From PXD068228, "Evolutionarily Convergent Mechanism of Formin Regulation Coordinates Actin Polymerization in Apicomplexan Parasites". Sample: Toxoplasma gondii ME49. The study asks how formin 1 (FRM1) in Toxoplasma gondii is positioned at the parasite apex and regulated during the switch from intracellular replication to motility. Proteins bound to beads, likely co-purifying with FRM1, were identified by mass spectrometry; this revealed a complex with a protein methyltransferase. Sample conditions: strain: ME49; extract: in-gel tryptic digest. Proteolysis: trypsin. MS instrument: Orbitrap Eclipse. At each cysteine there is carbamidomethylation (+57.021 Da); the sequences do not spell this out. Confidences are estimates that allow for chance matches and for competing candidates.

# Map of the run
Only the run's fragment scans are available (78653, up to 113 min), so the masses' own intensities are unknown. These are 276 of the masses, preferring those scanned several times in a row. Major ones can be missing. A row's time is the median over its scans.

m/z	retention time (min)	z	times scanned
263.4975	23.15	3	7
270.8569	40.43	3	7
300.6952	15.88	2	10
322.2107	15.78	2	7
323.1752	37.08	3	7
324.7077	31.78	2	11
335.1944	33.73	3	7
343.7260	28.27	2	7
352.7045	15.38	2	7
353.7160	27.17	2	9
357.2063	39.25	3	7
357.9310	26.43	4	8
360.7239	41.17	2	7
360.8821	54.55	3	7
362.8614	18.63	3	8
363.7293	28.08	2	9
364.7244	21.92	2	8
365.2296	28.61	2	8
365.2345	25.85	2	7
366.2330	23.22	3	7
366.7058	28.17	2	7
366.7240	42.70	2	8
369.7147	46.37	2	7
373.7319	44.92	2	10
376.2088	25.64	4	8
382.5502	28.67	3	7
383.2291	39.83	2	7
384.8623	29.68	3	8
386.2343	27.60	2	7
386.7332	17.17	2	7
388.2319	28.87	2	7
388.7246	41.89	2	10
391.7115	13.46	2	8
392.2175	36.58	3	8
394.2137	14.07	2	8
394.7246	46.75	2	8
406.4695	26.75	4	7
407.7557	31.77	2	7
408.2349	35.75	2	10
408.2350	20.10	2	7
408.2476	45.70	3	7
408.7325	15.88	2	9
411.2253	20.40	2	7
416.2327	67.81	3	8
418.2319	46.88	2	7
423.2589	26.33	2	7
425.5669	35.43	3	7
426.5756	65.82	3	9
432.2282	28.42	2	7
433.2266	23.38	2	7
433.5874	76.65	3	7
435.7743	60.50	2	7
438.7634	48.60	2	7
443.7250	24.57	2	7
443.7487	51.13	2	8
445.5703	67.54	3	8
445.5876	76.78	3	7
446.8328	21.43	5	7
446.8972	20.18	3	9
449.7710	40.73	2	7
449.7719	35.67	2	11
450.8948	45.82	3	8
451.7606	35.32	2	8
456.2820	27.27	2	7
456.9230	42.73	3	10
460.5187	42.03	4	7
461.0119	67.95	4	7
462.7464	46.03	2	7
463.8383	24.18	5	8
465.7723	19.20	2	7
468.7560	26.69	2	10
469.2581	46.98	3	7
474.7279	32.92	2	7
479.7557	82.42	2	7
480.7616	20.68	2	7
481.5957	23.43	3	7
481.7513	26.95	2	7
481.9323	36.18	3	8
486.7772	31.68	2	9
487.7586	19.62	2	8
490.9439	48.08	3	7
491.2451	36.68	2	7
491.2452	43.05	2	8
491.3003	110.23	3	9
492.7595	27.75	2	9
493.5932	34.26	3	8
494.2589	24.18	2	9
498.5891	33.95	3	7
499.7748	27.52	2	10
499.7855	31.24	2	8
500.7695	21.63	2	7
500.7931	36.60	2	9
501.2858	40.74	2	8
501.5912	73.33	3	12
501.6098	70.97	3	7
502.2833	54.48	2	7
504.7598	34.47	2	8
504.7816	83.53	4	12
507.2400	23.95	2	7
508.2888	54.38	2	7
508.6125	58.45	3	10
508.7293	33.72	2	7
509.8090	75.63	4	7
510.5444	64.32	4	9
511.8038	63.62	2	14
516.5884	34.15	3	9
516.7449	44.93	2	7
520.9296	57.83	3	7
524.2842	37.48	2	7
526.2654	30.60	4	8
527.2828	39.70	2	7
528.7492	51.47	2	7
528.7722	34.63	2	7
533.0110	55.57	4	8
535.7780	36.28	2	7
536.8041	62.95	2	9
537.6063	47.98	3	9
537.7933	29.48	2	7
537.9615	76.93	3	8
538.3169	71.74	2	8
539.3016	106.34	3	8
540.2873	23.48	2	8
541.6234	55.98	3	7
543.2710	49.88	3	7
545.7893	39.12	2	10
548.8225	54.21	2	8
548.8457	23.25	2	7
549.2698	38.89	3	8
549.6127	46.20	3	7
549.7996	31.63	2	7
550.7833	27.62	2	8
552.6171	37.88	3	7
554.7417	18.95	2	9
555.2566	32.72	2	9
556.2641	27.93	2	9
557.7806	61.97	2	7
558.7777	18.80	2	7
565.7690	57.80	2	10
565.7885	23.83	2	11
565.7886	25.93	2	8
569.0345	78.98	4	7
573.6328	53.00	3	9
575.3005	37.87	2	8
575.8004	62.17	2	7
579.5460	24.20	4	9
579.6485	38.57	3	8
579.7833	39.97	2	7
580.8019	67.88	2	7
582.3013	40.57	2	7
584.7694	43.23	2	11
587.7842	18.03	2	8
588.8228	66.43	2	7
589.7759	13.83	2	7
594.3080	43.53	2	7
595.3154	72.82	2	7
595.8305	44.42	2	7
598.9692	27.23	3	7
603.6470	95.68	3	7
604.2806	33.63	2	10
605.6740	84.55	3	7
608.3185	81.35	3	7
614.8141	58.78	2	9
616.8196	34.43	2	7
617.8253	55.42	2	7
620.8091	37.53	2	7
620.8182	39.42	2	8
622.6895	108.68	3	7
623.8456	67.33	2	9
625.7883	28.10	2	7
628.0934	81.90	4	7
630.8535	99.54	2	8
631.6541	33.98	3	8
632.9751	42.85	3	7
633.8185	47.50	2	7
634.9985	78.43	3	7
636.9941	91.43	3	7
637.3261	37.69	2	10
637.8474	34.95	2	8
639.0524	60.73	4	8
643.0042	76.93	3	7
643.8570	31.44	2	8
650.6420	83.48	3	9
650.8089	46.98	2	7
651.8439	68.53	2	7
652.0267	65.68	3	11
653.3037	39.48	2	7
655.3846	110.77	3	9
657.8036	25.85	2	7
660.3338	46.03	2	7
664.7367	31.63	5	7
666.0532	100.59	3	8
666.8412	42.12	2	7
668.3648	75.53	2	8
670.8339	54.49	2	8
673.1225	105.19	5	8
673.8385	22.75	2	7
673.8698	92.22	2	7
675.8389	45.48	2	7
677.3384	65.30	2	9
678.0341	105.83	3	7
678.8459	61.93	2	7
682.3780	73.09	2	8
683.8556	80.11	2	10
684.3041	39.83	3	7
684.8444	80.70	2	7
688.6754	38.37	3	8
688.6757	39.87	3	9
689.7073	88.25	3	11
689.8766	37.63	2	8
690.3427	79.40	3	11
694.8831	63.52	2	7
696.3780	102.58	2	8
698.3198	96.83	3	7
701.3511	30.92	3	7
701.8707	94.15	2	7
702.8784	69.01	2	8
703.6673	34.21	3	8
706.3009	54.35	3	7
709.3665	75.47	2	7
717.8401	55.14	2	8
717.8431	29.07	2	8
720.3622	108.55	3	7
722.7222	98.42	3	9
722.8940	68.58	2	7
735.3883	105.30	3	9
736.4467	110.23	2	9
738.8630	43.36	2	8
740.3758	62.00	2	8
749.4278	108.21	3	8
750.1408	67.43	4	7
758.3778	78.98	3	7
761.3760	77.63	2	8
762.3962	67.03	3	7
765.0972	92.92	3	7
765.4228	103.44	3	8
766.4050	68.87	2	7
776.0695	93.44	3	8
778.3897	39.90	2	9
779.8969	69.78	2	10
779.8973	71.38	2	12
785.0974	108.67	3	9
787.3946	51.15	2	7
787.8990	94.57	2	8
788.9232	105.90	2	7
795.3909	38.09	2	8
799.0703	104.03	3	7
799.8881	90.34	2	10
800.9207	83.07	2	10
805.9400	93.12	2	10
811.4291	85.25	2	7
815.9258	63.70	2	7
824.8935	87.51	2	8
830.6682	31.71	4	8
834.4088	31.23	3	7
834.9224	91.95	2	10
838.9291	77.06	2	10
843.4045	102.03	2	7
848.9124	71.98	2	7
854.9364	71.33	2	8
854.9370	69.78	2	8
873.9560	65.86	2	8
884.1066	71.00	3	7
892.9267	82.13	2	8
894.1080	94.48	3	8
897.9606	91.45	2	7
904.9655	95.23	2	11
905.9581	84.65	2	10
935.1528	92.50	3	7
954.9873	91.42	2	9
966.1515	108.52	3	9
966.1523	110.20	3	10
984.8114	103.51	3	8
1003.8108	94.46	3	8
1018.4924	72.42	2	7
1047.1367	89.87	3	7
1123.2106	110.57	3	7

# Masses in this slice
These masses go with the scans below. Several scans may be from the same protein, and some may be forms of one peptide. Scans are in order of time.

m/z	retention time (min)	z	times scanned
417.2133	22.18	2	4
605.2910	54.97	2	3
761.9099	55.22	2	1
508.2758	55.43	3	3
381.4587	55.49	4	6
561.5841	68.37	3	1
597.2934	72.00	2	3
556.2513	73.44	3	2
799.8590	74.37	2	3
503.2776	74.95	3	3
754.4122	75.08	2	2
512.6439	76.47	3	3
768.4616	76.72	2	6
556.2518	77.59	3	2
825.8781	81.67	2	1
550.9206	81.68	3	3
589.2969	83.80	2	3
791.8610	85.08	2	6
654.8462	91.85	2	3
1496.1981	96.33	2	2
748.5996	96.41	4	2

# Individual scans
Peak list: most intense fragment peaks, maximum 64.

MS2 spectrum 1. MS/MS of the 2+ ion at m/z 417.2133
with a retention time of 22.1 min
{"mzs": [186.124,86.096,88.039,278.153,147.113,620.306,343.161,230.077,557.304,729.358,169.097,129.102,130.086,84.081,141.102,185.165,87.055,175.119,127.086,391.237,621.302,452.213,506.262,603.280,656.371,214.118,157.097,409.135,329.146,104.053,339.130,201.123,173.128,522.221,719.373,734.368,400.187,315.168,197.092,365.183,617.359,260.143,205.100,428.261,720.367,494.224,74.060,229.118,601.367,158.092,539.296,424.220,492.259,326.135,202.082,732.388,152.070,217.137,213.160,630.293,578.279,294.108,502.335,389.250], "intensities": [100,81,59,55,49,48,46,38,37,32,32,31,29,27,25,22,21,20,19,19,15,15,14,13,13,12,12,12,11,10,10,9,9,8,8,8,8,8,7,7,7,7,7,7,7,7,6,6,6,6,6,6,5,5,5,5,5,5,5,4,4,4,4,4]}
Fragment ions:
| m/z | ion |
|---|---|
| 147.113 | y1 |
| 278.153 | y2 |
| 391.237 | y3 |
| 506.262 | y4 |
| 620.306 | y5 |
| 719.373 | y6 |
| 214.118 | b2 |
| 129.102 | y1-H2O |
| 130.086 | y1-NH3 |
| 260.143 | y2-H2O |
| 603.280 | y5-NH3 |
| 197.092 | b2-NH3 |
| 87.055 | a1 |
| 186.124 | a2 |
| 201.123 | DI-CO internal |
| 202.082 | ND-CO internal |
| 229.118 | DI internal |
| 230.077 | ND internal |
| 329.146 | VND internal |
| 343.161 | NDI internal |
| 84.081 | imm(K-NH3) |
| 86.096 | imm(L/I) |
| 88.039 | imm(D) |
| 104.053 | imm(M) |
Sequences that fit:
  NVNDIMK [99%]
Source protein: Rhoptry neck protein RON5 (RON5, S8ERS3)

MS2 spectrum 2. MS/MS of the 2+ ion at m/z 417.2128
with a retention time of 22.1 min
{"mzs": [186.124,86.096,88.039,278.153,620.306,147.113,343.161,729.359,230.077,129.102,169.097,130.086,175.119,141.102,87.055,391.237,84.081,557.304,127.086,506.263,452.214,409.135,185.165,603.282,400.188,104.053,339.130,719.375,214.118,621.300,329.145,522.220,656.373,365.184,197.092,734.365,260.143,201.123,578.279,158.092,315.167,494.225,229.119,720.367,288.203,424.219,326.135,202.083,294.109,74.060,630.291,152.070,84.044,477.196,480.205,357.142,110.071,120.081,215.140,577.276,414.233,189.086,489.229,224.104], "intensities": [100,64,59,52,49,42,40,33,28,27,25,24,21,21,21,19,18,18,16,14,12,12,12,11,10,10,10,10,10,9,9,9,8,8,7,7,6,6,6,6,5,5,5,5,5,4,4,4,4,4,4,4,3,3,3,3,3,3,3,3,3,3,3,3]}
Same precursor as scan 1 and at about the same time. Recurring here: that scan's b2, y1, y2, y3, y4, y5 and y6.
Fragment ions:
| m/z | ion |
|---|---|
| 147.113 | y1 |
| 278.153 | y2 |
| 391.237 | y3 |
| 506.263 | y4 |
| 620.306 | y5 |
| 719.375 | y6 |
| 214.118 | b2 |
| 129.102 | y1-H2O |
| 130.086 | y1-NH3 |
| 260.143 | y2-H2O |
| 603.282 | y5-NH3 |
| 197.092 | b2-NH3 |
| 87.055 | a1 |
| 186.124 | a2 |
| 201.123 | DI-CO internal |
| 202.083 | ND-CO internal |
| 229.119 | DI internal |
| 230.077 | ND internal |
| 329.145 | VND internal |
| 343.161 | NDI internal |
| 84.081 | imm(K-NH3) |
| 86.096 | imm(L/I) |
| 88.039 | imm(D) |
| 104.053 | imm(M) |
Sequences that fit:
  NVNDIMK [99%]
Source protein: Rhoptry neck protein RON5 (RON5, S8ERS3)

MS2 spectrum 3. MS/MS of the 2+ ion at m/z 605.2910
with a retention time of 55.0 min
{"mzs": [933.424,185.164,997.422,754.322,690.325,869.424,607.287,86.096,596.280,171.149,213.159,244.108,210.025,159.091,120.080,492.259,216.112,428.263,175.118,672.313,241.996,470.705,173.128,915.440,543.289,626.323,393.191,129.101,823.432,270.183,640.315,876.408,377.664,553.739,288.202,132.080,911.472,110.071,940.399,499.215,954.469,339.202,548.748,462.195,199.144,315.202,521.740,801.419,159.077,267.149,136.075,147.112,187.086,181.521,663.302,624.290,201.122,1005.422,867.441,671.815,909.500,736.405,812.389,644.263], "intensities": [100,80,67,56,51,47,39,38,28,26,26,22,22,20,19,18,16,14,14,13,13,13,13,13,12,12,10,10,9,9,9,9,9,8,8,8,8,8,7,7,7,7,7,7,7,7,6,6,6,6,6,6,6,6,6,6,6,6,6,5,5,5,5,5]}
Fragment ions:
| m/z | ion |
|---|---|
| 175.118 | y1 |
| 393.191 | y3 |
| 492.259 | y4 |
| 607.287 | y5 |
| 754.322 | y6 |
| 377.664 | y6++ |
| 940.399 | y7 |
| 470.705 | y7++ |
| 997.422 | y8 |
| 499.215 | y8++ |
| 548.748 | y9++ |
| 213.159 | b2 |
| 270.183 | b3 |
| 428.263 | y4-CH4SO |
| 543.289 | y5-CH4SO |
| 690.325 | y6-CH4SO |
| 876.408 | y7-CH4SO |
| 462.195 | y7-NH3++ |
| 933.424 | y8-CH4SO |
| 185.164 | a2 |
| 596.280 | p-H2O++ |
| 216.112 | GW-CO internal |
| 244.108 | GW internal |
| 86.096 | imm(L/I) |
| 159.091 | imm(W) |
Sequences that fit:
  LVGWM[Oxidation]DVM[Oxidation]AR [99%]
Source protein: Rhoptry neck protein RON5 (RON5, S8ERS3)

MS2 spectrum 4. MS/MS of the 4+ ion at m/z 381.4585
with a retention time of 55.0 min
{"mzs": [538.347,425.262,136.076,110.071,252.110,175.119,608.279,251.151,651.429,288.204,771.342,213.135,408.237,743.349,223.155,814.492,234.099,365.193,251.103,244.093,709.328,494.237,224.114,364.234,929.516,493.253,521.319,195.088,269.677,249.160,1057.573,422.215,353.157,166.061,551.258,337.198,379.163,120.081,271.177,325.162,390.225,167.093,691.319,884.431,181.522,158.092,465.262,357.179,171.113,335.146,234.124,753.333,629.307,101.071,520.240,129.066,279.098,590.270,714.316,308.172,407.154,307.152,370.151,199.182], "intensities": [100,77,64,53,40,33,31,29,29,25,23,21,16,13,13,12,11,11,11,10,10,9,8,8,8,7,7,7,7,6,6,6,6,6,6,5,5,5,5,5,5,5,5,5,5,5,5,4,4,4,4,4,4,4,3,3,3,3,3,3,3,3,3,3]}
Fragment ions:
| m/z | ion |
|---|---|
| 175.119 | y1 |
| 288.204 | y2 |
| 425.262 | y3 |
| 213.135 | y3++ |
| 538.347 | y4 |
| 269.677 | y4++ |
| 651.429 | y5 |
| 814.492 | y6 |
| 929.516 | y7 |
| 465.262 | y7++ |
| 1057.573 | y9 |
| 353.157 | b4 |
| 709.328 | b8 |
| 158.092 | y1-NH3 |
| 271.177 | y2-NH3 |
| 408.237 | y3-NH3 |
| 521.319 | y4-NH3 |
| 335.146 | b4-H2O |
| 691.319 | b8-H2O |
| 325.162 | a4 |
| 101.071 | GA-CO internal |
| 129.066 | GA internal |
| 167.093 | GH-CO internal |
| 171.113 | LG internal |
| 195.088 | GH internal |
| 223.155 | HL-CO internal |
| 244.093 | GAD internal |
| 251.103 | DY-CO internal |
| 251.151 | HL internal |
| 252.110 | GGH internal |
| 279.098 | DY internal |
| 308.172 | GHL internal |
| 357.179 | LGAD internal |
| 364.234 | IIH internal |
| 365.193 | GGHL internal |
| 407.154 | GADY internal |
| 110.071 | imm(H) |
| 136.076 | imm(Y) |
Sequences that fit:
  TGGHLGADYIIHLR [99%]
Source protein: Rhoptry neck protein RON5 (RON5, S8ERS3)

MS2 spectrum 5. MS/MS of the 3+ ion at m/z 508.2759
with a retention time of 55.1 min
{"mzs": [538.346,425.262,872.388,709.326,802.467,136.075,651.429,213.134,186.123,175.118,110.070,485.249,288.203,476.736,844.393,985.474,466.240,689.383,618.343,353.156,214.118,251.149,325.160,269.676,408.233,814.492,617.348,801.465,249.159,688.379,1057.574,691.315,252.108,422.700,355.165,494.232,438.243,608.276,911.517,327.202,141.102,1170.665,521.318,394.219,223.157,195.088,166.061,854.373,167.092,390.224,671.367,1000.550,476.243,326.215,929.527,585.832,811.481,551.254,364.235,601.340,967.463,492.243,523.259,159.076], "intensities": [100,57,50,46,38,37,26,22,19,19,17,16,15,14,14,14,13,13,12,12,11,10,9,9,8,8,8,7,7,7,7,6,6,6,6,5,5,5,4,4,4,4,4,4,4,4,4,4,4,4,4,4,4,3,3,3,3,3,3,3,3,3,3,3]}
The same neutral mass as scan 4, in a different charge state and at about the same time. Recurring here: that scan's y3, y3++, y4, y4++, y5, y6, y7 and y9.
Fragment ions:
| m/z | ion |
|---|---|
| 175.118 | y1 |
| 288.203 | y2 |
| 425.262 | y3 |
| 213.134 | y3++ |
| 538.346 | y4 |
| 269.676 | y4++ |
| 651.429 | y5 |
| 326.215 | y5++ |
| 814.492 | y6 |
| 929.527 | y7 |
| 1000.550 | y8 |
| 1057.574 | y9 |
| 1170.665 | y10 |
| 585.832 | y10++ |
| 159.076 | b2 |
| 353.156 | b4 |
| 466.240 | b5 |
| 523.259 | b6 |
| 709.326 | b8 |
| 355.165 | b8++ |
| 872.388 | b9 |
| 985.474 | b10 |
| 408.233 | y3-NH3 |
| 521.318 | y4-NH3 |
| 911.517 | y7-H2O |
| 691.315 | b8-H2O |
| 854.373 | b9-H2O |
| 967.463 | b10-H2O |
| 325.160 | a4 |
| 438.243 | a5 |
| 844.393 | a9 |
| 167.092 | GH-CO internal |
| 195.088 | GH internal |
| 223.157 | HL-CO internal |
| 251.149 | HL internal |
| 252.108 | GGH internal |
| 364.235 | IIH internal |
| 110.070 | imm(H) |
| 136.075 | imm(Y) |
Sequences that fit:
  TGGHLGADYIIHLR [99%]
Source protein: Rhoptry neck protein RON5 (RON5, S8ERS3)

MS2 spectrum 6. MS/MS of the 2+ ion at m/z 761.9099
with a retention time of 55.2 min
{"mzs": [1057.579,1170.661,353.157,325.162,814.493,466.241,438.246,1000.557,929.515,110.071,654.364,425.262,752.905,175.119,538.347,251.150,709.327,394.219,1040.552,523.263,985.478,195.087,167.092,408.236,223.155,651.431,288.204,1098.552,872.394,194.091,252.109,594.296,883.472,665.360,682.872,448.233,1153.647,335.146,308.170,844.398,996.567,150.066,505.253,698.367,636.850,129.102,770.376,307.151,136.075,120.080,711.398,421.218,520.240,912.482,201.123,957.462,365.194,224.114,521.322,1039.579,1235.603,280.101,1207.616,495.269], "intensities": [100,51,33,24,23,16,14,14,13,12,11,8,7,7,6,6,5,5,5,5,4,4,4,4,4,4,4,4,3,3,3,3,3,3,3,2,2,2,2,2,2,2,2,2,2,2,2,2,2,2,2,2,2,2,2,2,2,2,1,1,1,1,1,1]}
The same neutral mass as scan 4, at another charge and at about the same time. Shared peaks include scan 4's y1, y2, y3, y4, y5, y6, y7 and y9.
Fragment ions:
| m/z | ion |
|---|---|
| 175.119 | y1 |
| 288.204 | y2 |
| 425.262 | y3 |
| 538.347 | y4 |
| 651.431 | y5 |
| 814.493 | y6 |
| 929.515 | y7 |
| 1000.557 | y8 |
| 1057.579 | y9 |
| 1170.661 | y10 |
| 654.364 | y11++ |
| 682.872 | y12++ |
| 353.157 | b4 |
| 466.241 | b5 |
| 523.263 | b6 |
| 594.296 | b7 |
| 709.327 | b8 |
| 872.394 | b9 |
| 985.478 | b10 |
| 1098.552 | b11 |
| 1235.603 | b12 |
| 408.236 | y3-NH3 |
| 521.322 | y4-NH3 |
| 1039.579 | y9-H2O |
| 1040.552 | y9-NH3 |
| 1153.647 | y10-NH3 |
| 335.146 | b4-H2O |
| 448.233 | b5-H2O |
| 505.253 | b6-H2O |
| 325.162 | a4 |
| 438.246 | a5 |
| 495.269 | a6 |
| 844.398 | a9 |
| 1207.616 | a12 |
| 752.905 | p-H2O++ |
| 167.092 | GH-CO internal |
| 195.087 | GH internal |
| 223.155 | HL-CO internal |
| 251.150 | HL internal |
| 252.109 | GGH internal |
| 308.170 | GHL internal |
| 365.194 | GGHL internal |
| 110.071 | imm(H) |
| 136.075 | imm(Y) |
Sequences that fit:
  TGGHLGADYIIHLR [99%]
Source protein: Rhoptry neck protein RON5 (RON5, S8ERS3)

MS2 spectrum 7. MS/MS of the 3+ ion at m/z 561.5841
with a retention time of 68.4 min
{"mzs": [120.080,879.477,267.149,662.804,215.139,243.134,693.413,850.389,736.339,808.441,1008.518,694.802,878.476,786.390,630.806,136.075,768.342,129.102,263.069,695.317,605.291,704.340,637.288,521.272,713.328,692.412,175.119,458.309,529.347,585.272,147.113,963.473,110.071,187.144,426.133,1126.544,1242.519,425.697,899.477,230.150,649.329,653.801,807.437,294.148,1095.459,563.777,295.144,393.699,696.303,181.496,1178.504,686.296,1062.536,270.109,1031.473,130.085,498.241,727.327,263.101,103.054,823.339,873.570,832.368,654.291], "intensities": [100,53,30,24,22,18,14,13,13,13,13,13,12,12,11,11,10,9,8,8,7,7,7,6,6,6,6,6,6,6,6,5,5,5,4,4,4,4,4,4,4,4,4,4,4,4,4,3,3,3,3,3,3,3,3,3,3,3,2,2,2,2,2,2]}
Fragment ions:
| m/z | ion |
|---|---|
| 147.113 | y1 |
| 294.148 | y2 |
| 498.241 | y4 |
| 585.272 | y5 |
| 713.328 | y6 |
| 850.389 | y7 |
| 425.697 | y7++ |
| 963.473 | y8 |
| 1126.544 | y9 |
| 563.777 | y9++ |
| 637.288 | y10++ |
| 694.802 | y11++ |
| 768.342 | y12++ |
| 295.144 | b2 |
| 1242.519 | b10 |
| 129.102 | y1-H2O |
| 130.085 | y1-NH3 |
| 230.150 | y2-CH4SO |
| 521.272 | y5-CH4SO |
| 649.329 | y6-CH4SO |
| 695.317 | y6-H2O |
| 696.303 | y6-NH3 |
| 786.390 | y7-CH4SO |
| 832.368 | y7-H2O |
| 393.699 | y7-CH4SO++ |
| 899.477 | y8-CH4SO |
| 1062.536 | y9-CH4SO |
| 605.291 | y10-CH4SO++ |
| 662.804 | y11-CH4SO++ |
| 736.339 | y12-CH4SO++ |
| 686.296 | b11-H2O++ |
| 267.149 | a2 |
| 263.069 | DM[Oxidation] internal |
| 263.101 | FD internal |
| 426.133 | DM[Oxidation]Y internal |
| 110.071 | imm(H) |
| 120.080 | imm(F) |
| 136.075 | imm(Y) |
Sequences that fit:
  FFDM[Oxidation]YLHQSGFM[Oxidation]K [99%]
Source protein: Rhoptry neck protein RON5 (RON5, S8ERS3)
Another precursor seems to contribute: LEADYAGLLR/2 at m/z 560.80, with y1 175.119, b2 243.134, y4 458.309, y5 529.347, y6 692.412, y7 807.437, y8 878.476

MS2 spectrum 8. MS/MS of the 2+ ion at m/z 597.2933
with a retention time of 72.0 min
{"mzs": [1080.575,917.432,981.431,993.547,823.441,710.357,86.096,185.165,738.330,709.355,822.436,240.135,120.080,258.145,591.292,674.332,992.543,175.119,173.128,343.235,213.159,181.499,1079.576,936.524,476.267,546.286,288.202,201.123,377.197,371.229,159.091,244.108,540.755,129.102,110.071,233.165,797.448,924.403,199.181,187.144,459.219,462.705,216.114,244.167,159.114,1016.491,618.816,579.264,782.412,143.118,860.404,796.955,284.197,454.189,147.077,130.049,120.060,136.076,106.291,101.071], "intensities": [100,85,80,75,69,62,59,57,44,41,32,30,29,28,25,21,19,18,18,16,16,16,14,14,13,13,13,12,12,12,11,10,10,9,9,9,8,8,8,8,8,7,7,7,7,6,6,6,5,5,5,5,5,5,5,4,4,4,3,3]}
Relative to scan 3, this peptide measures about 16.00 Da lighter. Recurring here: scan 3's b2 and y1. Shifted by that mass: scan 3's y3 to 377.197, y4 to 476.267, y5 to 591.292, y6 to 738.330, y7 to 924.403.
Fragment ions:
| m/z | ion |
|---|---|
| 175.119 | y1 |
| 377.197 | y3 |
| 476.267 | y4 |
| 591.292 | y5 |
| 738.330 | y6 |
| 924.403 | y7 |
| 462.705 | y7++ |
| 981.431 | y8 |
| 540.755 | y9++ |
| 213.159 | b2 |
| 674.332 | y6-CH4SO |
| 860.404 | y7-CH4SO |
| 454.189 | y7-NH3++ |
| 917.432 | y8-CH4SO |
| 185.165 | a2 |
| 86.096 | imm(L/I) |
| 159.091 | imm(W) |
Sequences that fit:
  LVGWM[Oxidation]DVMAR [99%]
Source protein: Rhoptry neck protein RON5 (RON5, S8ERS3)
Another precursor seems to contribute: ISGLIYEEIR/2 at m/z 596.83, with b2 201.123, b3 258.145, y2 288.202, b4 371.229, y4 546.286, y5 709.355, y6 822.436, y8 992.543, y9 1079.576

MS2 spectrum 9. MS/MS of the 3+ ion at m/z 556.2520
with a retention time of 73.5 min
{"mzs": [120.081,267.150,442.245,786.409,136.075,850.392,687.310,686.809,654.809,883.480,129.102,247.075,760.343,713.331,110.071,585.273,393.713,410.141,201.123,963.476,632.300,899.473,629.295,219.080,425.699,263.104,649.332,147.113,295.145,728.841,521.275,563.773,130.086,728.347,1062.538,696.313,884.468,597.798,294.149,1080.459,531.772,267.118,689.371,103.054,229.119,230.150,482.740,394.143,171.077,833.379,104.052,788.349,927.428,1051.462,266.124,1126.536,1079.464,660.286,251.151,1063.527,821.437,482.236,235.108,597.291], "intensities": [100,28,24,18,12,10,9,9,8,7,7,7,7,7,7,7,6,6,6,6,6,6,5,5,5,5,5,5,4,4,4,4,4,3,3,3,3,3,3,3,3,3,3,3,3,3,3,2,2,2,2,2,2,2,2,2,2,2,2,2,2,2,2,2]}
Compared with scan 7, the neutral mass is about 16.00 Da lighter. The peaks in common include scan 7's y2, y5, y6, y7, y7++, y8, y9 and y9++. Shifted by that mass, divided by the ion's charge: that scan's y10++ to 629.295, y11++ to 686.809, y12++ to 760.343.
Fragment ions:
| m/z | ion |
|---|---|
| 147.113 | y1 |
| 294.149 | y2 |
| 585.273 | y5 |
| 713.331 | y6 |
| 850.392 | y7 |
| 425.699 | y7++ |
| 963.476 | y8 |
| 1126.536 | y9 |
| 563.773 | y9++ |
| 629.295 | y10++ |
| 686.809 | y11++ |
| 760.343 | y12++ |
| 295.145 | b2 |
| 687.310 | b11++ |
| 129.102 | y1-H2O |
| 130.086 | y1-NH3 |
| 230.150 | y2-CH4SO |
| 521.275 | y5-CH4SO |
| 649.332 | y6-CH4SO |
| 899.473 | y8-CH4SO |
| 1062.538 | y9-CH4SO |
| 531.772 | y9-CH4SO++ |
| 597.291 | y10-CH4SO++ |
| 654.809 | y11-CH4SO++ |
| 728.347 | y12-CH4SO++ |
| 267.150 | a2 |
| 219.080 | DM-CO internal |
| 235.108 | FD-CO internal |
| 247.075 | DM internal |
| 251.151 | LH internal |
| 263.104 | FD internal |
| 266.124 | HQ internal |
| 394.143 | FDM internal |
| 410.141 | DMY internal |
| 104.052 | imm(M) |
| 110.071 | imm(H) |
| 120.081 | imm(F) |
| 136.075 | imm(Y) |
| 728.841 | y12-CH4SO++ isotope |
Sequences that fit:
  FFDMYLHQSGFM[Oxidation]K [99%]
Source protein: Rhoptry neck protein RON5 (RON5, S8ERS3)

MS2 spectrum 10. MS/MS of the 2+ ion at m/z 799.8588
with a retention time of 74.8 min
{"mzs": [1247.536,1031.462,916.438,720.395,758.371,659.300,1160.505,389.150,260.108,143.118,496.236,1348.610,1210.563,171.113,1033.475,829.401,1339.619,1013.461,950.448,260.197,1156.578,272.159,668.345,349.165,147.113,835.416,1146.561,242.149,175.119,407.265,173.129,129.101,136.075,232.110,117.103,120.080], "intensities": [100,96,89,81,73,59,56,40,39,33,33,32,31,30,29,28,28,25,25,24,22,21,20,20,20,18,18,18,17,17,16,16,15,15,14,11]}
Fragment ions:
| m/z | ion |
|---|---|
| 147.113 | y1 |
| 260.197 | y2 |
| 407.265 | y3 |
| 720.395 | y6 |
| 835.416 | y7 |
| 950.448 | y8 |
| 1210.563 | y10 |
| 1339.619 | y11 |
| 260.108 | b2 |
| 389.150 | b3 |
| 129.101 | y1-H2O |
| 1146.561 | y10-CH4SO |
| 232.110 | a2 |
| 120.080 | imm(F) |
Sequences that fit:
  VCELM[Oxidation]DDPESFLK [99%]
Source protein: Rhoptry neck protein RON5 (RON5, S8ERS3)

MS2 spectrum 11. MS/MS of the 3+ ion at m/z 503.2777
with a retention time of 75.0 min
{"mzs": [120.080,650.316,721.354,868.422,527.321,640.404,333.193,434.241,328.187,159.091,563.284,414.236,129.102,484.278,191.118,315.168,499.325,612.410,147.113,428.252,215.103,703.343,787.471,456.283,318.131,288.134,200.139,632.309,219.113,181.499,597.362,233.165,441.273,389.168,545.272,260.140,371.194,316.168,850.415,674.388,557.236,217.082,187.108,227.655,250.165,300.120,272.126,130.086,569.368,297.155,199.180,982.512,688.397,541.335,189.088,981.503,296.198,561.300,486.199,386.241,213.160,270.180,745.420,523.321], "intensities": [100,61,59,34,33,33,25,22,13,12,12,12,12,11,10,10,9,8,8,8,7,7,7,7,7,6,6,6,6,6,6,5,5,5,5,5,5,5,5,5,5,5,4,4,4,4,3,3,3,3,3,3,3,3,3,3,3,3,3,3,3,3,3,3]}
Fragment ions:
| m/z | ion |
|---|---|
| 147.113 | y1 |
| 333.193 | y2 |
| 434.241 | y3 |
| 563.284 | y4 |
| 650.316 | y5 |
| 721.354 | y6 |
| 868.422 | y7 |
| 981.503 | y8 |
| 200.139 | b2 |
| 315.168 | b3 |
| 414.236 | b4 |
| 527.321 | b5 |
| 640.404 | b6 |
| 787.471 | b7 |
| 129.102 | y1-H2O |
| 130.086 | y1-NH3 |
| 316.168 | y2-NH3 |
| 545.272 | y4-H2O |
| 632.309 | y5-H2O |
| 703.343 | y6-H2O |
| 850.415 | y7-H2O |
| 297.155 | b3-H2O |
| 386.241 | a4 |
| 499.325 | a5 |
| 612.410 | a6 |
| 187.108 | DV-CO internal |
| 189.088 | SE-CO internal |
| 191.118 | FA-CO internal |
| 213.160 | VL internal |
| 215.103 | DV internal |
| 217.082 | SE internal |
| 219.113 | FA internal |
| 260.140 | TW-CO internal |
| 288.134 | TW internal |
| 300.120 | SET-H2O internal |
| 318.131 | SET internal |
| 328.187 | DVL internal |
| 389.168 | ASET internal |
| 441.273 | DVLL internal |
| 456.283 | KDVL internal |
| 120.080 | imm(F) |
| 159.091 | imm(W) |
| 982.512 | y8 isotope |
Sequences that fit:
  AKDVLLFASETWK [99%]
Source protein: Rhoptry neck protein RON5 (RON5, S8ERS3)

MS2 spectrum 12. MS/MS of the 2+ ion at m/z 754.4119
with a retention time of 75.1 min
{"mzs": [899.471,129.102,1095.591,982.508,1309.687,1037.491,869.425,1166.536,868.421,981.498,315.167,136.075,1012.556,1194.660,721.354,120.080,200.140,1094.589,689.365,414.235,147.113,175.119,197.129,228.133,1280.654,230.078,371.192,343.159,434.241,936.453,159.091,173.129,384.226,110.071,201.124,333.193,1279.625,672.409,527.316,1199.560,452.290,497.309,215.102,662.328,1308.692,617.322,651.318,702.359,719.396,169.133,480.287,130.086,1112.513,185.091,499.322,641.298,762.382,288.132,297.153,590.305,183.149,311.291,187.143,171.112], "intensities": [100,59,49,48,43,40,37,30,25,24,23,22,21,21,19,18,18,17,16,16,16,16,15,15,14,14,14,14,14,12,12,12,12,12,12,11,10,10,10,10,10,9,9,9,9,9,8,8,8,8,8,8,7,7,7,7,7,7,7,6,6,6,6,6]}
Same neutral mass as scan 11, in a different charge state and at about the same time. Shared peaks include scan 11's b4, b5, y1, y2, y3, y6, y7 and y8.
Fragment ions:
| m/z | ion |
|---|---|
| 147.113 | y1 |
| 333.193 | y2 |
| 434.241 | y3 |
| 721.354 | y6 |
| 868.421 | y7 |
| 981.498 | y8 |
| 1094.589 | y9 |
| 1308.692 | y11 |
| 200.140 | b2 |
| 315.167 | b3 |
| 414.235 | b4 |
| 527.316 | b5 |
| 129.102 | y1-H2O |
| 130.086 | y1-NH3 |
| 297.153 | b3-H2O |
| 499.322 | a5 |
| 120.080 | imm(F) |
| 159.091 | imm(W) |
Sequences that fit:
  AKDVLLFASETWK [99%]
Source protein: Rhoptry neck protein RON5 (RON5, S8ERS3)

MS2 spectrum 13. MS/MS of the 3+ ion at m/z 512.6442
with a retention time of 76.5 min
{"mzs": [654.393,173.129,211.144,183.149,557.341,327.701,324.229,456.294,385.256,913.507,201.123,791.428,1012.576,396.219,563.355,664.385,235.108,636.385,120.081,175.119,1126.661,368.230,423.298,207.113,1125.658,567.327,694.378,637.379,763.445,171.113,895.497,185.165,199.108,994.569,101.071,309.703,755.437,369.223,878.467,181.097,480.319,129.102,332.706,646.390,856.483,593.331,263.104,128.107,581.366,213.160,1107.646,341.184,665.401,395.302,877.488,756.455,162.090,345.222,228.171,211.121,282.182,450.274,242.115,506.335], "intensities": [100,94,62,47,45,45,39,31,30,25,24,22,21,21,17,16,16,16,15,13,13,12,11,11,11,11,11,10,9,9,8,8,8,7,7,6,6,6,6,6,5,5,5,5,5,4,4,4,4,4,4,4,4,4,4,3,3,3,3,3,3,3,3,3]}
Fragment ions:
| m/z | ion |
|---|---|
| 175.119 | y1 |
| 385.256 | y3 |
| 456.294 | y4 |
| 557.341 | y5 |
| 654.393 | y6 |
| 327.701 | y6++ |
| 755.437 | y7 |
| 856.483 | y8 |
| 913.507 | y9 |
| 1012.576 | y10 |
| 1125.658 | y11 |
| 201.123 | b2 |
| 368.230 | y3-NH3 |
| 636.385 | y6-H2O |
| 369.223 | y7-H2O++ |
| 895.497 | y9-H2O |
| 994.569 | y10-H2O |
| 1107.646 | y11-H2O |
| 506.335 | b5-H2O |
| 173.129 | a2 |
| 171.113 | TP-CO internal |
| 181.097 | TP-H2O internal |
| 183.149 | PI-CO internal |
| 185.165 | IV-CO internal |
| 199.108 | TP internal |
| 211.144 | PI internal |
| 213.160 | IV internal |
| 282.182 | APL internal |
| 324.229 | PII internal |
| 423.298 | VPII internal |
| 480.319 | PIIVG internal |
| 581.366 | PIIVGT internal |
| 1126.661 | y11 isotope |
Sequences that fit:
  TVPIIVGTTPTAPLR [99%]
Source protein: Rhoptry neck protein RON5 (RON5, S8ERS3)

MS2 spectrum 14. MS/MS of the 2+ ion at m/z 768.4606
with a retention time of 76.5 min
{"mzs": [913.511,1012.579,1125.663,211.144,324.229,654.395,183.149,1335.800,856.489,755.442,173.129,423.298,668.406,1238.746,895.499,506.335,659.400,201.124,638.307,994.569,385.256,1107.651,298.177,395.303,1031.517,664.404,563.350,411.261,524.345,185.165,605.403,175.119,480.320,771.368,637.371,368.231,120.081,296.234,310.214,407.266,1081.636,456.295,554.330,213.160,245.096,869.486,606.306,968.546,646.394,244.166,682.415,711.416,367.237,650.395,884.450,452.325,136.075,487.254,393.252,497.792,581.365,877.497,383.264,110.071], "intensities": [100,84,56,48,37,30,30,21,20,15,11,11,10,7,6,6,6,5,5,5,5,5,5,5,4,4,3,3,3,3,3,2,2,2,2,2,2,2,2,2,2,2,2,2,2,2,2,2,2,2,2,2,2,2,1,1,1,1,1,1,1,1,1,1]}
The same neutral mass as scan 13, in a different charge state and at about the same time. Shared peaks include that scan's y3, y4, y6, y7, y8, y9, y10 and y11.
Fragment ions:
| m/z | ion |
|---|---|
| 175.119 | y1 |
| 385.256 | y3 |
| 456.295 | y4 |
| 654.395 | y6 |
| 755.442 | y7 |
| 856.489 | y8 |
| 913.511 | y9 |
| 1012.579 | y10 |
| 1125.663 | y11 |
| 1238.746 | y12 |
| 1335.800 | y13 |
| 668.406 | y13++ |
| 201.124 | b2 |
| 298.177 | b3 |
| 411.261 | b4 |
| 524.345 | b5 |
| 368.231 | y3-NH3 |
| 637.371 | y6-NH3 |
| 895.499 | y9-H2O |
| 994.569 | y10-H2O |
| 497.792 | y10-H2O++ |
| 1107.651 | y11-H2O |
| 554.330 | y11-H2O++ |
| 659.400 | y13-H2O++ |
| 393.252 | b4-H2O |
| 506.335 | b5-H2O |
| 605.403 | b6-H2O |
| 173.129 | a2 |
| 383.264 | a4 |
| 183.149 | PI-CO internal |
| 185.165 | IV-CO internal |
| 211.144 | PI internal |
| 213.160 | IV internal |
| 310.214 | VPI internal |
| 324.229 | PII internal |
| 423.298 | VPII internal |
| 480.320 | PIIVG internal |
| 581.365 | PIIVGT internal |
Sequences that fit:
  TVPIIVGTTPTAPLR [99%]
Source protein: Rhoptry neck protein RON5 (RON5, S8ERS3)

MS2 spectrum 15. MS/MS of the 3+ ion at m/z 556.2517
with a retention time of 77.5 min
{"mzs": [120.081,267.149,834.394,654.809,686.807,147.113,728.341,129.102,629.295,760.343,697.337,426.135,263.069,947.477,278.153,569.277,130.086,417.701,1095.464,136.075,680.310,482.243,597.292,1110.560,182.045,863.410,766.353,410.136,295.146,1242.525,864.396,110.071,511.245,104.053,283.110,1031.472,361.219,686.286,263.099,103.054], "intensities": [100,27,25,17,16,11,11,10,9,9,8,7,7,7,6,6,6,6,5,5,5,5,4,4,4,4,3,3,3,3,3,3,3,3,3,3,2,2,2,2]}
The same precursor as scan 9, but 4 min later. A modification may sit on another residue here, which would move the fragments between the two sites. Shared peaks include scan 9's b2, y1, y10++, y11++ and y12++.
Fragment ions:
| m/z | ion |
|---|---|
| 147.113 | y1 |
| 278.153 | y2 |
| 482.243 | y4 |
| 569.277 | y5 |
| 697.337 | y6 |
| 834.394 | y7 |
| 417.701 | y7++ |
| 947.477 | y8 |
| 1110.560 | y9 |
| 629.295 | y10++ |
| 686.807 | y11++ |
| 760.343 | y12++ |
| 295.146 | b2 |
| 1242.525 | b10 |
| 129.102 | y1-H2O |
| 130.086 | y1-NH3 |
| 680.310 | y6-NH3 |
| 597.292 | y10-CH4SO++ |
| 654.809 | y11-CH4SO++ |
| 728.341 | y12-CH4SO++ |
| 686.286 | b11-H2O++ |
| 267.149 | a2 |
| 263.069 | DM[Oxidation] internal |
| 410.136 | FDM[Oxidation] internal |
| 426.135 | DM[Oxidation]Y internal |
| 104.053 | imm(M) |
| 110.071 | imm(H) |
| 120.081 | imm(F) |
| 136.075 | imm(Y) |
Sequences that fit:
  FFDM[Oxidation]YLHQSGFMK [99%]
Source protein: Rhoptry neck protein RON5 (RON5, S8ERS3)

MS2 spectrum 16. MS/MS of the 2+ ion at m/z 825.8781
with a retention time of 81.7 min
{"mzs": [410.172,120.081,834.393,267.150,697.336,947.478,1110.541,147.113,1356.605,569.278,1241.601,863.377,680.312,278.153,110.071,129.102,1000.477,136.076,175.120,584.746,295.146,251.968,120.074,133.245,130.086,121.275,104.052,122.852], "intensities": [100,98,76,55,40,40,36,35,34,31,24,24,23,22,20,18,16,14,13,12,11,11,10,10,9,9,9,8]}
Compared with scan 15, this peptide measures about 15.99 Da lighter. The peaks in common include scan 15's b2, y1, y2, y5, y6, y7, y8 and y9.
Fragment ions:
| m/z | ion |
|---|---|
| 147.113 | y1 |
| 278.153 | y2 |
| 569.278 | y5 |
| 697.336 | y6 |
| 834.393 | y7 |
| 947.478 | y8 |
| 1110.541 | y9 |
| 1356.605 | y11 |
| 295.146 | b2 |
| 410.172 | b3 |
| 129.102 | y1-H2O |
| 130.086 | y1-NH3 |
| 680.312 | y6-NH3 |
| 267.150 | a2 |
| 104.052 | imm(M) |
| 110.071 | imm(H) |
| 120.081 | imm(F) |
| 136.076 | imm(Y) |
Sequences that fit:
  FFDMYLHQSGFMK [99%]
Source protein: Rhoptry neck protein RON5 (RON5, S8ERS3)

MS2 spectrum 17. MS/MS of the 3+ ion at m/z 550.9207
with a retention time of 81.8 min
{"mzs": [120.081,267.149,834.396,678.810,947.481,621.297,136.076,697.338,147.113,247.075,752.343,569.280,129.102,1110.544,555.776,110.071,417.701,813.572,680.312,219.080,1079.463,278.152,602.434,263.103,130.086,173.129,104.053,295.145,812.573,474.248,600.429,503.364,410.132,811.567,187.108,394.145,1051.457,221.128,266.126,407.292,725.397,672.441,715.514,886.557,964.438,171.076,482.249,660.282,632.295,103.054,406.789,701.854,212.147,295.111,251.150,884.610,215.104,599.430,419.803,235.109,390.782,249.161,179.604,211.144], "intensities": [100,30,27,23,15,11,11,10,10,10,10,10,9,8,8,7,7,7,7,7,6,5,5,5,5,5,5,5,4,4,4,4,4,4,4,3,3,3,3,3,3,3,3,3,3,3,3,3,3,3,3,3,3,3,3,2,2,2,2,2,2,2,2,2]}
Same neutral mass as scan 16, at another charge and at about the same time. The peaks in common include that scan's b2, y1, y2, y5, y6, y7, y8 and y9.
Fragment ions:
| m/z | ion |
|---|---|
| 147.113 | y1 |
| 278.152 | y2 |
| 482.249 | y4 |
| 569.280 | y5 |
| 697.338 | y6 |
| 834.396 | y7 |
| 417.701 | y7++ |
| 947.481 | y8 |
| 474.248 | y8++ |
| 1110.544 | y9 |
| 555.776 | y9++ |
| 621.297 | y10++ |
| 678.810 | y11++ |
| 752.343 | y12++ |
| 295.145 | b2 |
| 129.102 | y1-H2O |
| 130.086 | y1-NH3 |
| 680.312 | y6-NH3 |
| 267.149 | a2 |
| 219.080 | DM-CO internal |
| 235.109 | FD-CO internal |
| 247.075 | DM internal |
| 251.150 | LH internal |
| 263.103 | FD internal |
| 266.126 | HQ internal |
| 295.111 | MY internal |
| 394.145 | FDM internal |
| 104.053 | imm(M) |
| 110.071 | imm(H) |
| 120.081 | imm(F) |
| 136.076 | imm(Y) |
Sequences that fit:
  FFDMYLHQSGFMK [99%]
Source protein: Rhoptry neck protein RON5 (RON5, S8ERS3)

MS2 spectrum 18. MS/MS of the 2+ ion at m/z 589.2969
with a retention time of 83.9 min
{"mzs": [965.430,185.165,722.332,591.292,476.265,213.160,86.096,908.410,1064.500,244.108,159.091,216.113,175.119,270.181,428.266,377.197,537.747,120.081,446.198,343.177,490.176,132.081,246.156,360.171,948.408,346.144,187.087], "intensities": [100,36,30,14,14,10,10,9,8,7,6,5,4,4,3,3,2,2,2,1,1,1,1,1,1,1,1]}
Against scan 8, this peptide measures about 15.99 Da lighter. Recurring here: that scan's b2, y1, y3, y4 and y5. Moved by the same mass: scan 8's y6 to 722.332, y7 to 908.410, y8 to 965.430.
Fragment ions:
| m/z | ion |
|---|---|
| 175.119 | y1 |
| 246.156 | y2 |
| 377.197 | y3 |
| 476.265 | y4 |
| 591.292 | y5 |
| 722.332 | y6 |
| 908.410 | y7 |
| 965.430 | y8 |
| 1064.500 | y9 |
| 213.160 | b2 |
| 270.181 | b3 |
| 360.171 | y3-NH3 |
| 446.198 | y7-NH3++ |
| 948.408 | y8-NH3 |
| 185.165 | a2 |
| 216.113 | GW-CO internal |
| 244.108 | GW internal |
| 343.177 | VGW internal |
| 346.144 | MDV internal |
| 490.176 | GWMD internal |
| 86.096 | imm(L/I) |
| 159.091 | imm(W) |
Sequences that fit:
  LVGWMDVMAR [99%]
Source protein: Rhoptry neck protein RON5 (RON5, S8ERS3)

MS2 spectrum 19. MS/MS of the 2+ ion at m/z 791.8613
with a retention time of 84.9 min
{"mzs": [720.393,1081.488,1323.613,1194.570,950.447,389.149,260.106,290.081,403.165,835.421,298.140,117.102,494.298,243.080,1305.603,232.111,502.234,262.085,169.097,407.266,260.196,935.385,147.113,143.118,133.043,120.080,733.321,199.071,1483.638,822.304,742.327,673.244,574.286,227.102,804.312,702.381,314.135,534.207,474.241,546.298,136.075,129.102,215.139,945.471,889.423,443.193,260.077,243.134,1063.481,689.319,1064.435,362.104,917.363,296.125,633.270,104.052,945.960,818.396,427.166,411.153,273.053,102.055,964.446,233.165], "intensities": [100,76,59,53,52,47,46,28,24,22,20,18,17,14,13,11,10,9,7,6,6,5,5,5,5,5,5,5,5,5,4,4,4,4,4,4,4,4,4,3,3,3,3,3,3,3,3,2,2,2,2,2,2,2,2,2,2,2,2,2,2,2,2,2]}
Relative to scan 10, this peptide measures about 15.99 Da lighter. Recurring here: scan 10's b2, b3, y1, y2, y3, y6, y7 and y8. Moved by the same mass: scan 10's y10 to 1194.570, y11 to 1323.613.
Fragment ions:
| m/z | ion |
|---|---|
| 147.113 | y1 |
| 260.196 | y2 |
| 407.266 | y3 |
| 494.298 | y4 |
| 720.393 | y6 |
| 835.421 | y7 |
| 950.447 | y8 |
| 1081.488 | y9 |
| 1194.570 | y10 |
| 1323.613 | y11 |
| 1483.638 | y12 |
| 742.327 | y12++ |
| 260.106 | b2 |
| 389.149 | b3 |
| 502.234 | b4 |
| 633.270 | b5 |
| 129.102 | y1-H2O |
| 702.381 | y6-H2O |
| 818.396 | y7-NH3 |
| 1063.481 | y9-H2O |
| 1305.603 | y11-H2O |
| 733.321 | y12-H2O++ |
| 232.111 | a2 |
| 474.241 | a4 |
| 215.139 | EL-CO internal |
| 227.102 | PE internal |
| 243.134 | EL internal |
| 262.085 | CE-CO internal |
| 290.081 | CE internal |
| 296.125 | PES-H2O internal |
| 314.135 | PES internal |
| 362.104 | MDD internal |
| 403.165 | CEL internal |
| 534.207 | CELM internal |
| 574.286 | PESFL internal |
| 102.055 | imm(E) |
| 104.052 | imm(M) |
| 120.080 | imm(F) |
| 133.043 | imm(C(cam)) |
Sequences that fit:
  VCELMDDPESFLK [99%]
Source protein: Rhoptry neck protein RON5 (RON5, S8ERS3)

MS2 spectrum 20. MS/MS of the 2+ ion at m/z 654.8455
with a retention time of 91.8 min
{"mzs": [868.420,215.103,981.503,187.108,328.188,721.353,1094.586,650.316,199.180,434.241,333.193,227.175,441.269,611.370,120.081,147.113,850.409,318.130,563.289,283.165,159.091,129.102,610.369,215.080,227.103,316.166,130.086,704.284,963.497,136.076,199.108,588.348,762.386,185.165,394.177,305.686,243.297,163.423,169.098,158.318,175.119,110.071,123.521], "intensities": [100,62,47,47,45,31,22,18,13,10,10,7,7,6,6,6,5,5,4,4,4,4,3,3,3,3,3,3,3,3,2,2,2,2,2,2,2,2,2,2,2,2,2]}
Against scan 12, this peptide measures about 199.13 Da lighter. The peaks in common include that scan's y1, y2, y3, y6, y7, y8 and y9. Moved by the same mass: scan 12's b4 to 215.103 (b2 here), b5 to 328.188 (b3 here).
Fragment ions:
| m/z | ion |
|---|---|
| 147.113 | y1 |
| 333.193 | y2 |
| 434.241 | y3 |
| 563.289 | y4 |
| 650.316 | y5 |
| 721.353 | y6 |
| 868.420 | y7 |
| 981.503 | y8 |
| 1094.586 | y9 |
| 215.103 | b2 |
| 328.188 | b3 |
| 441.269 | b4 |
| 129.102 | y1-H2O |
| 130.086 | y1-NH3 |
| 316.166 | y2-NH3 |
| 850.409 | y7-H2O |
| 963.497 | y8-H2O |
| 187.108 | a2 |
| 199.180 | LL-CO internal |
| 227.175 | LL internal |
| 318.130 | SET internal |
| 120.081 | imm(F) |
| 159.091 | imm(W) |
Sequences that fit:
  DVLLFASETWK [99%]
Source protein: Rhoptry neck protein RON5 (RON5, S8ERS3)

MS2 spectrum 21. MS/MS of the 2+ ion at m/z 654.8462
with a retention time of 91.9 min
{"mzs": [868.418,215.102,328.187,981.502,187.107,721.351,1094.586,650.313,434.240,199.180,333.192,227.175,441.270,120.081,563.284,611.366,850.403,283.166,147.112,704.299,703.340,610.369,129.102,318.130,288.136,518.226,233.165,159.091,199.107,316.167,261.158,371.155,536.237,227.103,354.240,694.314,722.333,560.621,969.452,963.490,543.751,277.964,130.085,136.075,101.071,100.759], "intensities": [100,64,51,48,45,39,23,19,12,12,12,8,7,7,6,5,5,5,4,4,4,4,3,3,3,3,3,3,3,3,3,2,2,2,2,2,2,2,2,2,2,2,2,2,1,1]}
Same precursor as scan 20 and at about the same time. Shared peaks include that scan's y2, y3, y4, y5, y6, y7, y8 and y9.
Fragment ions:
| m/z | ion |
|---|---|
| 147.112 | y1 |
| 333.192 | y2 |
| 434.240 | y3 |
| 563.284 | y4 |
| 650.313 | y5 |
| 721.351 | y6 |
| 868.418 | y7 |
| 981.502 | y8 |
| 1094.586 | y9 |
| 215.102 | b2 |
| 328.187 | b3 |
| 441.270 | b4 |
| 129.102 | y1-H2O |
| 130.085 | y1-NH3 |
| 316.167 | y2-NH3 |
| 703.340 | y6-H2O |
| 850.403 | y7-H2O |
| 963.490 | y8-H2O |
| 187.107 | a2 |
| 199.180 | LL-CO internal |
| 227.175 | LL internal |
| 233.165 | LF-CO internal |
| 261.158 | LF internal |
| 288.136 | TW internal |
| 318.130 | SET internal |
| 120.081 | imm(F) |
| 159.091 | imm(W) |
Sequences that fit:
  DVLLFASETWK [99%]
Source protein: Rhoptry neck protein RON5 (RON5, S8ERS3)

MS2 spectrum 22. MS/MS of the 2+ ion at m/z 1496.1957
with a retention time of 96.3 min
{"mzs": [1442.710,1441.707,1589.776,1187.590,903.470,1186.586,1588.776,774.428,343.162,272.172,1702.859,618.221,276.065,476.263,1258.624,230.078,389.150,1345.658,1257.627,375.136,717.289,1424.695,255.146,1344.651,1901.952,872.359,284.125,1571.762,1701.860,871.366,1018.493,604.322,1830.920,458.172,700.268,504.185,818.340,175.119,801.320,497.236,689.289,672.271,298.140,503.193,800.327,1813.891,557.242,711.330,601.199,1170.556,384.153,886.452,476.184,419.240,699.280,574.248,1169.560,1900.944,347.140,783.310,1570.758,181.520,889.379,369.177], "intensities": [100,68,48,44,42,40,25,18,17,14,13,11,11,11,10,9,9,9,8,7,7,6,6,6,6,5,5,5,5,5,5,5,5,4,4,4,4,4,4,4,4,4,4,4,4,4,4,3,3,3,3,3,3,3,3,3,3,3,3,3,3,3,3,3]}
Fragment ions:
| m/z | ion |
|---|---|
| 175.119 | y1 |
| 272.172 | y2 |
| 419.240 | y3 |
| 476.263 | y4 |
| 604.322 | y5 |
| 774.428 | y7 |
| 903.470 | y8 |
| 1018.493 | y9 |
| 1186.586 | y11 |
| 1257.627 | y12 |
| 1344.651 | y13 |
| 1441.707 | y14 |
| 1588.776 | y15 |
| 1701.860 | y16 |
| 1900.944 | y18 |
| 1187.590 | y23++ |
| 230.078 | b2 |
| 343.162 | b3 |
| 503.193 | b4 |
| 618.221 | b5 |
| 717.289 | b6 |
| 818.340 | b7 |
| 889.379 | b8 |
| 255.146 | y2-NH3 |
| 886.452 | y8-NH3 |
| 1169.560 | y11-NH3 |
| 1424.695 | y14-NH3 |
| 1570.758 | y15-H2O |
| 1571.762 | y15-NH3 |
| 601.199 | b5-NH3 |
| 699.280 | b6-H2O |
| 700.268 | b6-NH3 |
| 800.327 | b7-H2O |
| 871.366 | b8-H2O |
| 689.289 | a6 |
| 276.065 | CD internal |
| 284.125 | PAD internal |
| 375.136 | CDV internal |
| 389.150 | DLC internal |
| 476.184 | CDVT internal |
| 1170.556 | y11-NH3 isotope |
| 1258.624 | y12 isotope |
| 1345.658 | y13 isotope |
| 1442.710 | y14 isotope |
| 1901.952 | y18 isotope |
Sequences that fit:
  NDLCDVTASDAQIFPSAPADEGLQGFPR [99%]
Source protein: Rhoptry neck protein RON5 (RON5, S8ERS3)

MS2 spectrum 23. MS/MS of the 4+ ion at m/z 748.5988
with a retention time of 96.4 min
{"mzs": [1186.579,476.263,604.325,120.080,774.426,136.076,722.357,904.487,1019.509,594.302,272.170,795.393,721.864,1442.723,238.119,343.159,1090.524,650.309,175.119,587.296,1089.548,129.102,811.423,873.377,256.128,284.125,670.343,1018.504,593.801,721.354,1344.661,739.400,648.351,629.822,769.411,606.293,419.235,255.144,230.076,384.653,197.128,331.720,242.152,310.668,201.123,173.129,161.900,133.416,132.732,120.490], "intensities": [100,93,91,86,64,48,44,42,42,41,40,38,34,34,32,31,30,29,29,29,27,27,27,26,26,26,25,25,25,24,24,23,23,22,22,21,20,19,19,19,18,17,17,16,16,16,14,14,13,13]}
The same neutral mass as scan 22, at another charge and at about the same time. The peaks in common include that scan's y2, y3, y4, y5, y7, y9, y11 and y13.
Fragment ions:
| m/z | ion |
|---|---|
| 175.119 | y1 |
| 272.170 | y2 |
| 419.235 | y3 |
| 476.263 | y4 |
| 604.325 | y5 |
| 774.426 | y7 |
| 1018.504 | y9 |
| 1089.548 | y10 |
| 1186.579 | y11 |
| 593.801 | y11++ |
| 1344.661 | y13 |
| 721.354 | y14++ |
| 230.076 | b2 |
| 343.159 | b3 |
| 255.144 | y2-NH3 |
| 587.296 | y5-NH3 |
| 173.129 | VT-CO internal |
| 201.123 | VT internal |
| 238.119 | PSA-H2O internal |
| 242.152 | QI internal |
| 256.128 | PSA internal |
| 284.125 | PAD internal |
| 120.080 | imm(F) |
Sequences that fit:
  NDLCDVTASDAQIFPSAPADEGLQGFPR [90%]
Source protein: Rhoptry neck protein RON5 (RON5, S8ERS3)

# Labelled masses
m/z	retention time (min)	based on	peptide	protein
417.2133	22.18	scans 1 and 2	NVNDIMK	RON5
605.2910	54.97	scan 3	LVGWM[Oxidation]DVM[Oxidation]AR	RON5
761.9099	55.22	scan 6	TGGHLGADYIIHLR	RON5
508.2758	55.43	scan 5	TGGHLGADYIIHLR	RON5
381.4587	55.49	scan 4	TGGHLGADYIIHLR	RON5
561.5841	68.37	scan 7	FFDM[Oxidation]YLHQSGFM[Oxidation]K	RON5
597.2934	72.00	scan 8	LVGWM[Oxidation]DVMAR	RON5
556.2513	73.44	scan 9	FFDMYLHQSGFM[Oxidation]K	RON5
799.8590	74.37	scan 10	VCELM[Oxidation]DDPESFLK	RON5
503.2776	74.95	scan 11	AKDVLLFASETWK	RON5
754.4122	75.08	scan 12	AKDVLLFASETWK	RON5
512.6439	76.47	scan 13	TVPIIVGTTPTAPLR	RON5
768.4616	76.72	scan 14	TVPIIVGTTPTAPLR	RON5
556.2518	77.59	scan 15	FFDM[Oxidation]YLHQSGFMK	RON5
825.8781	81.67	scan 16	FFDMYLHQSGFMK	RON5
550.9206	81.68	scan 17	FFDMYLHQSGFMK	RON5
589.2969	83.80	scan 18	LVGWMDVMAR	RON5
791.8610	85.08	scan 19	VCELMDDPESFLK	RON5
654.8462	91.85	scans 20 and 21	DVLLFASETWK	RON5
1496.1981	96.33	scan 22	NDLCDVTASDAQIFPSAPADEGLQGFPR	RON5
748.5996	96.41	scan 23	NDLCDVTASDAQIFPSAPADEGLQGFPR	RON5

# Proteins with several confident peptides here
- Scans 1, 2, 3, 4, 5, 6, 7, 8, 9, 10, 11, 12, 13, 14, 15, 16, 17, 18, 19, 20, 21, 22 and 23: 9 peptides of Rhoptry neck protein RON5 (RON5, S8ERS3). These scans cover residues 565-634, 641-650, 667-679, 705-711 and 714-726 of its 1702 residues.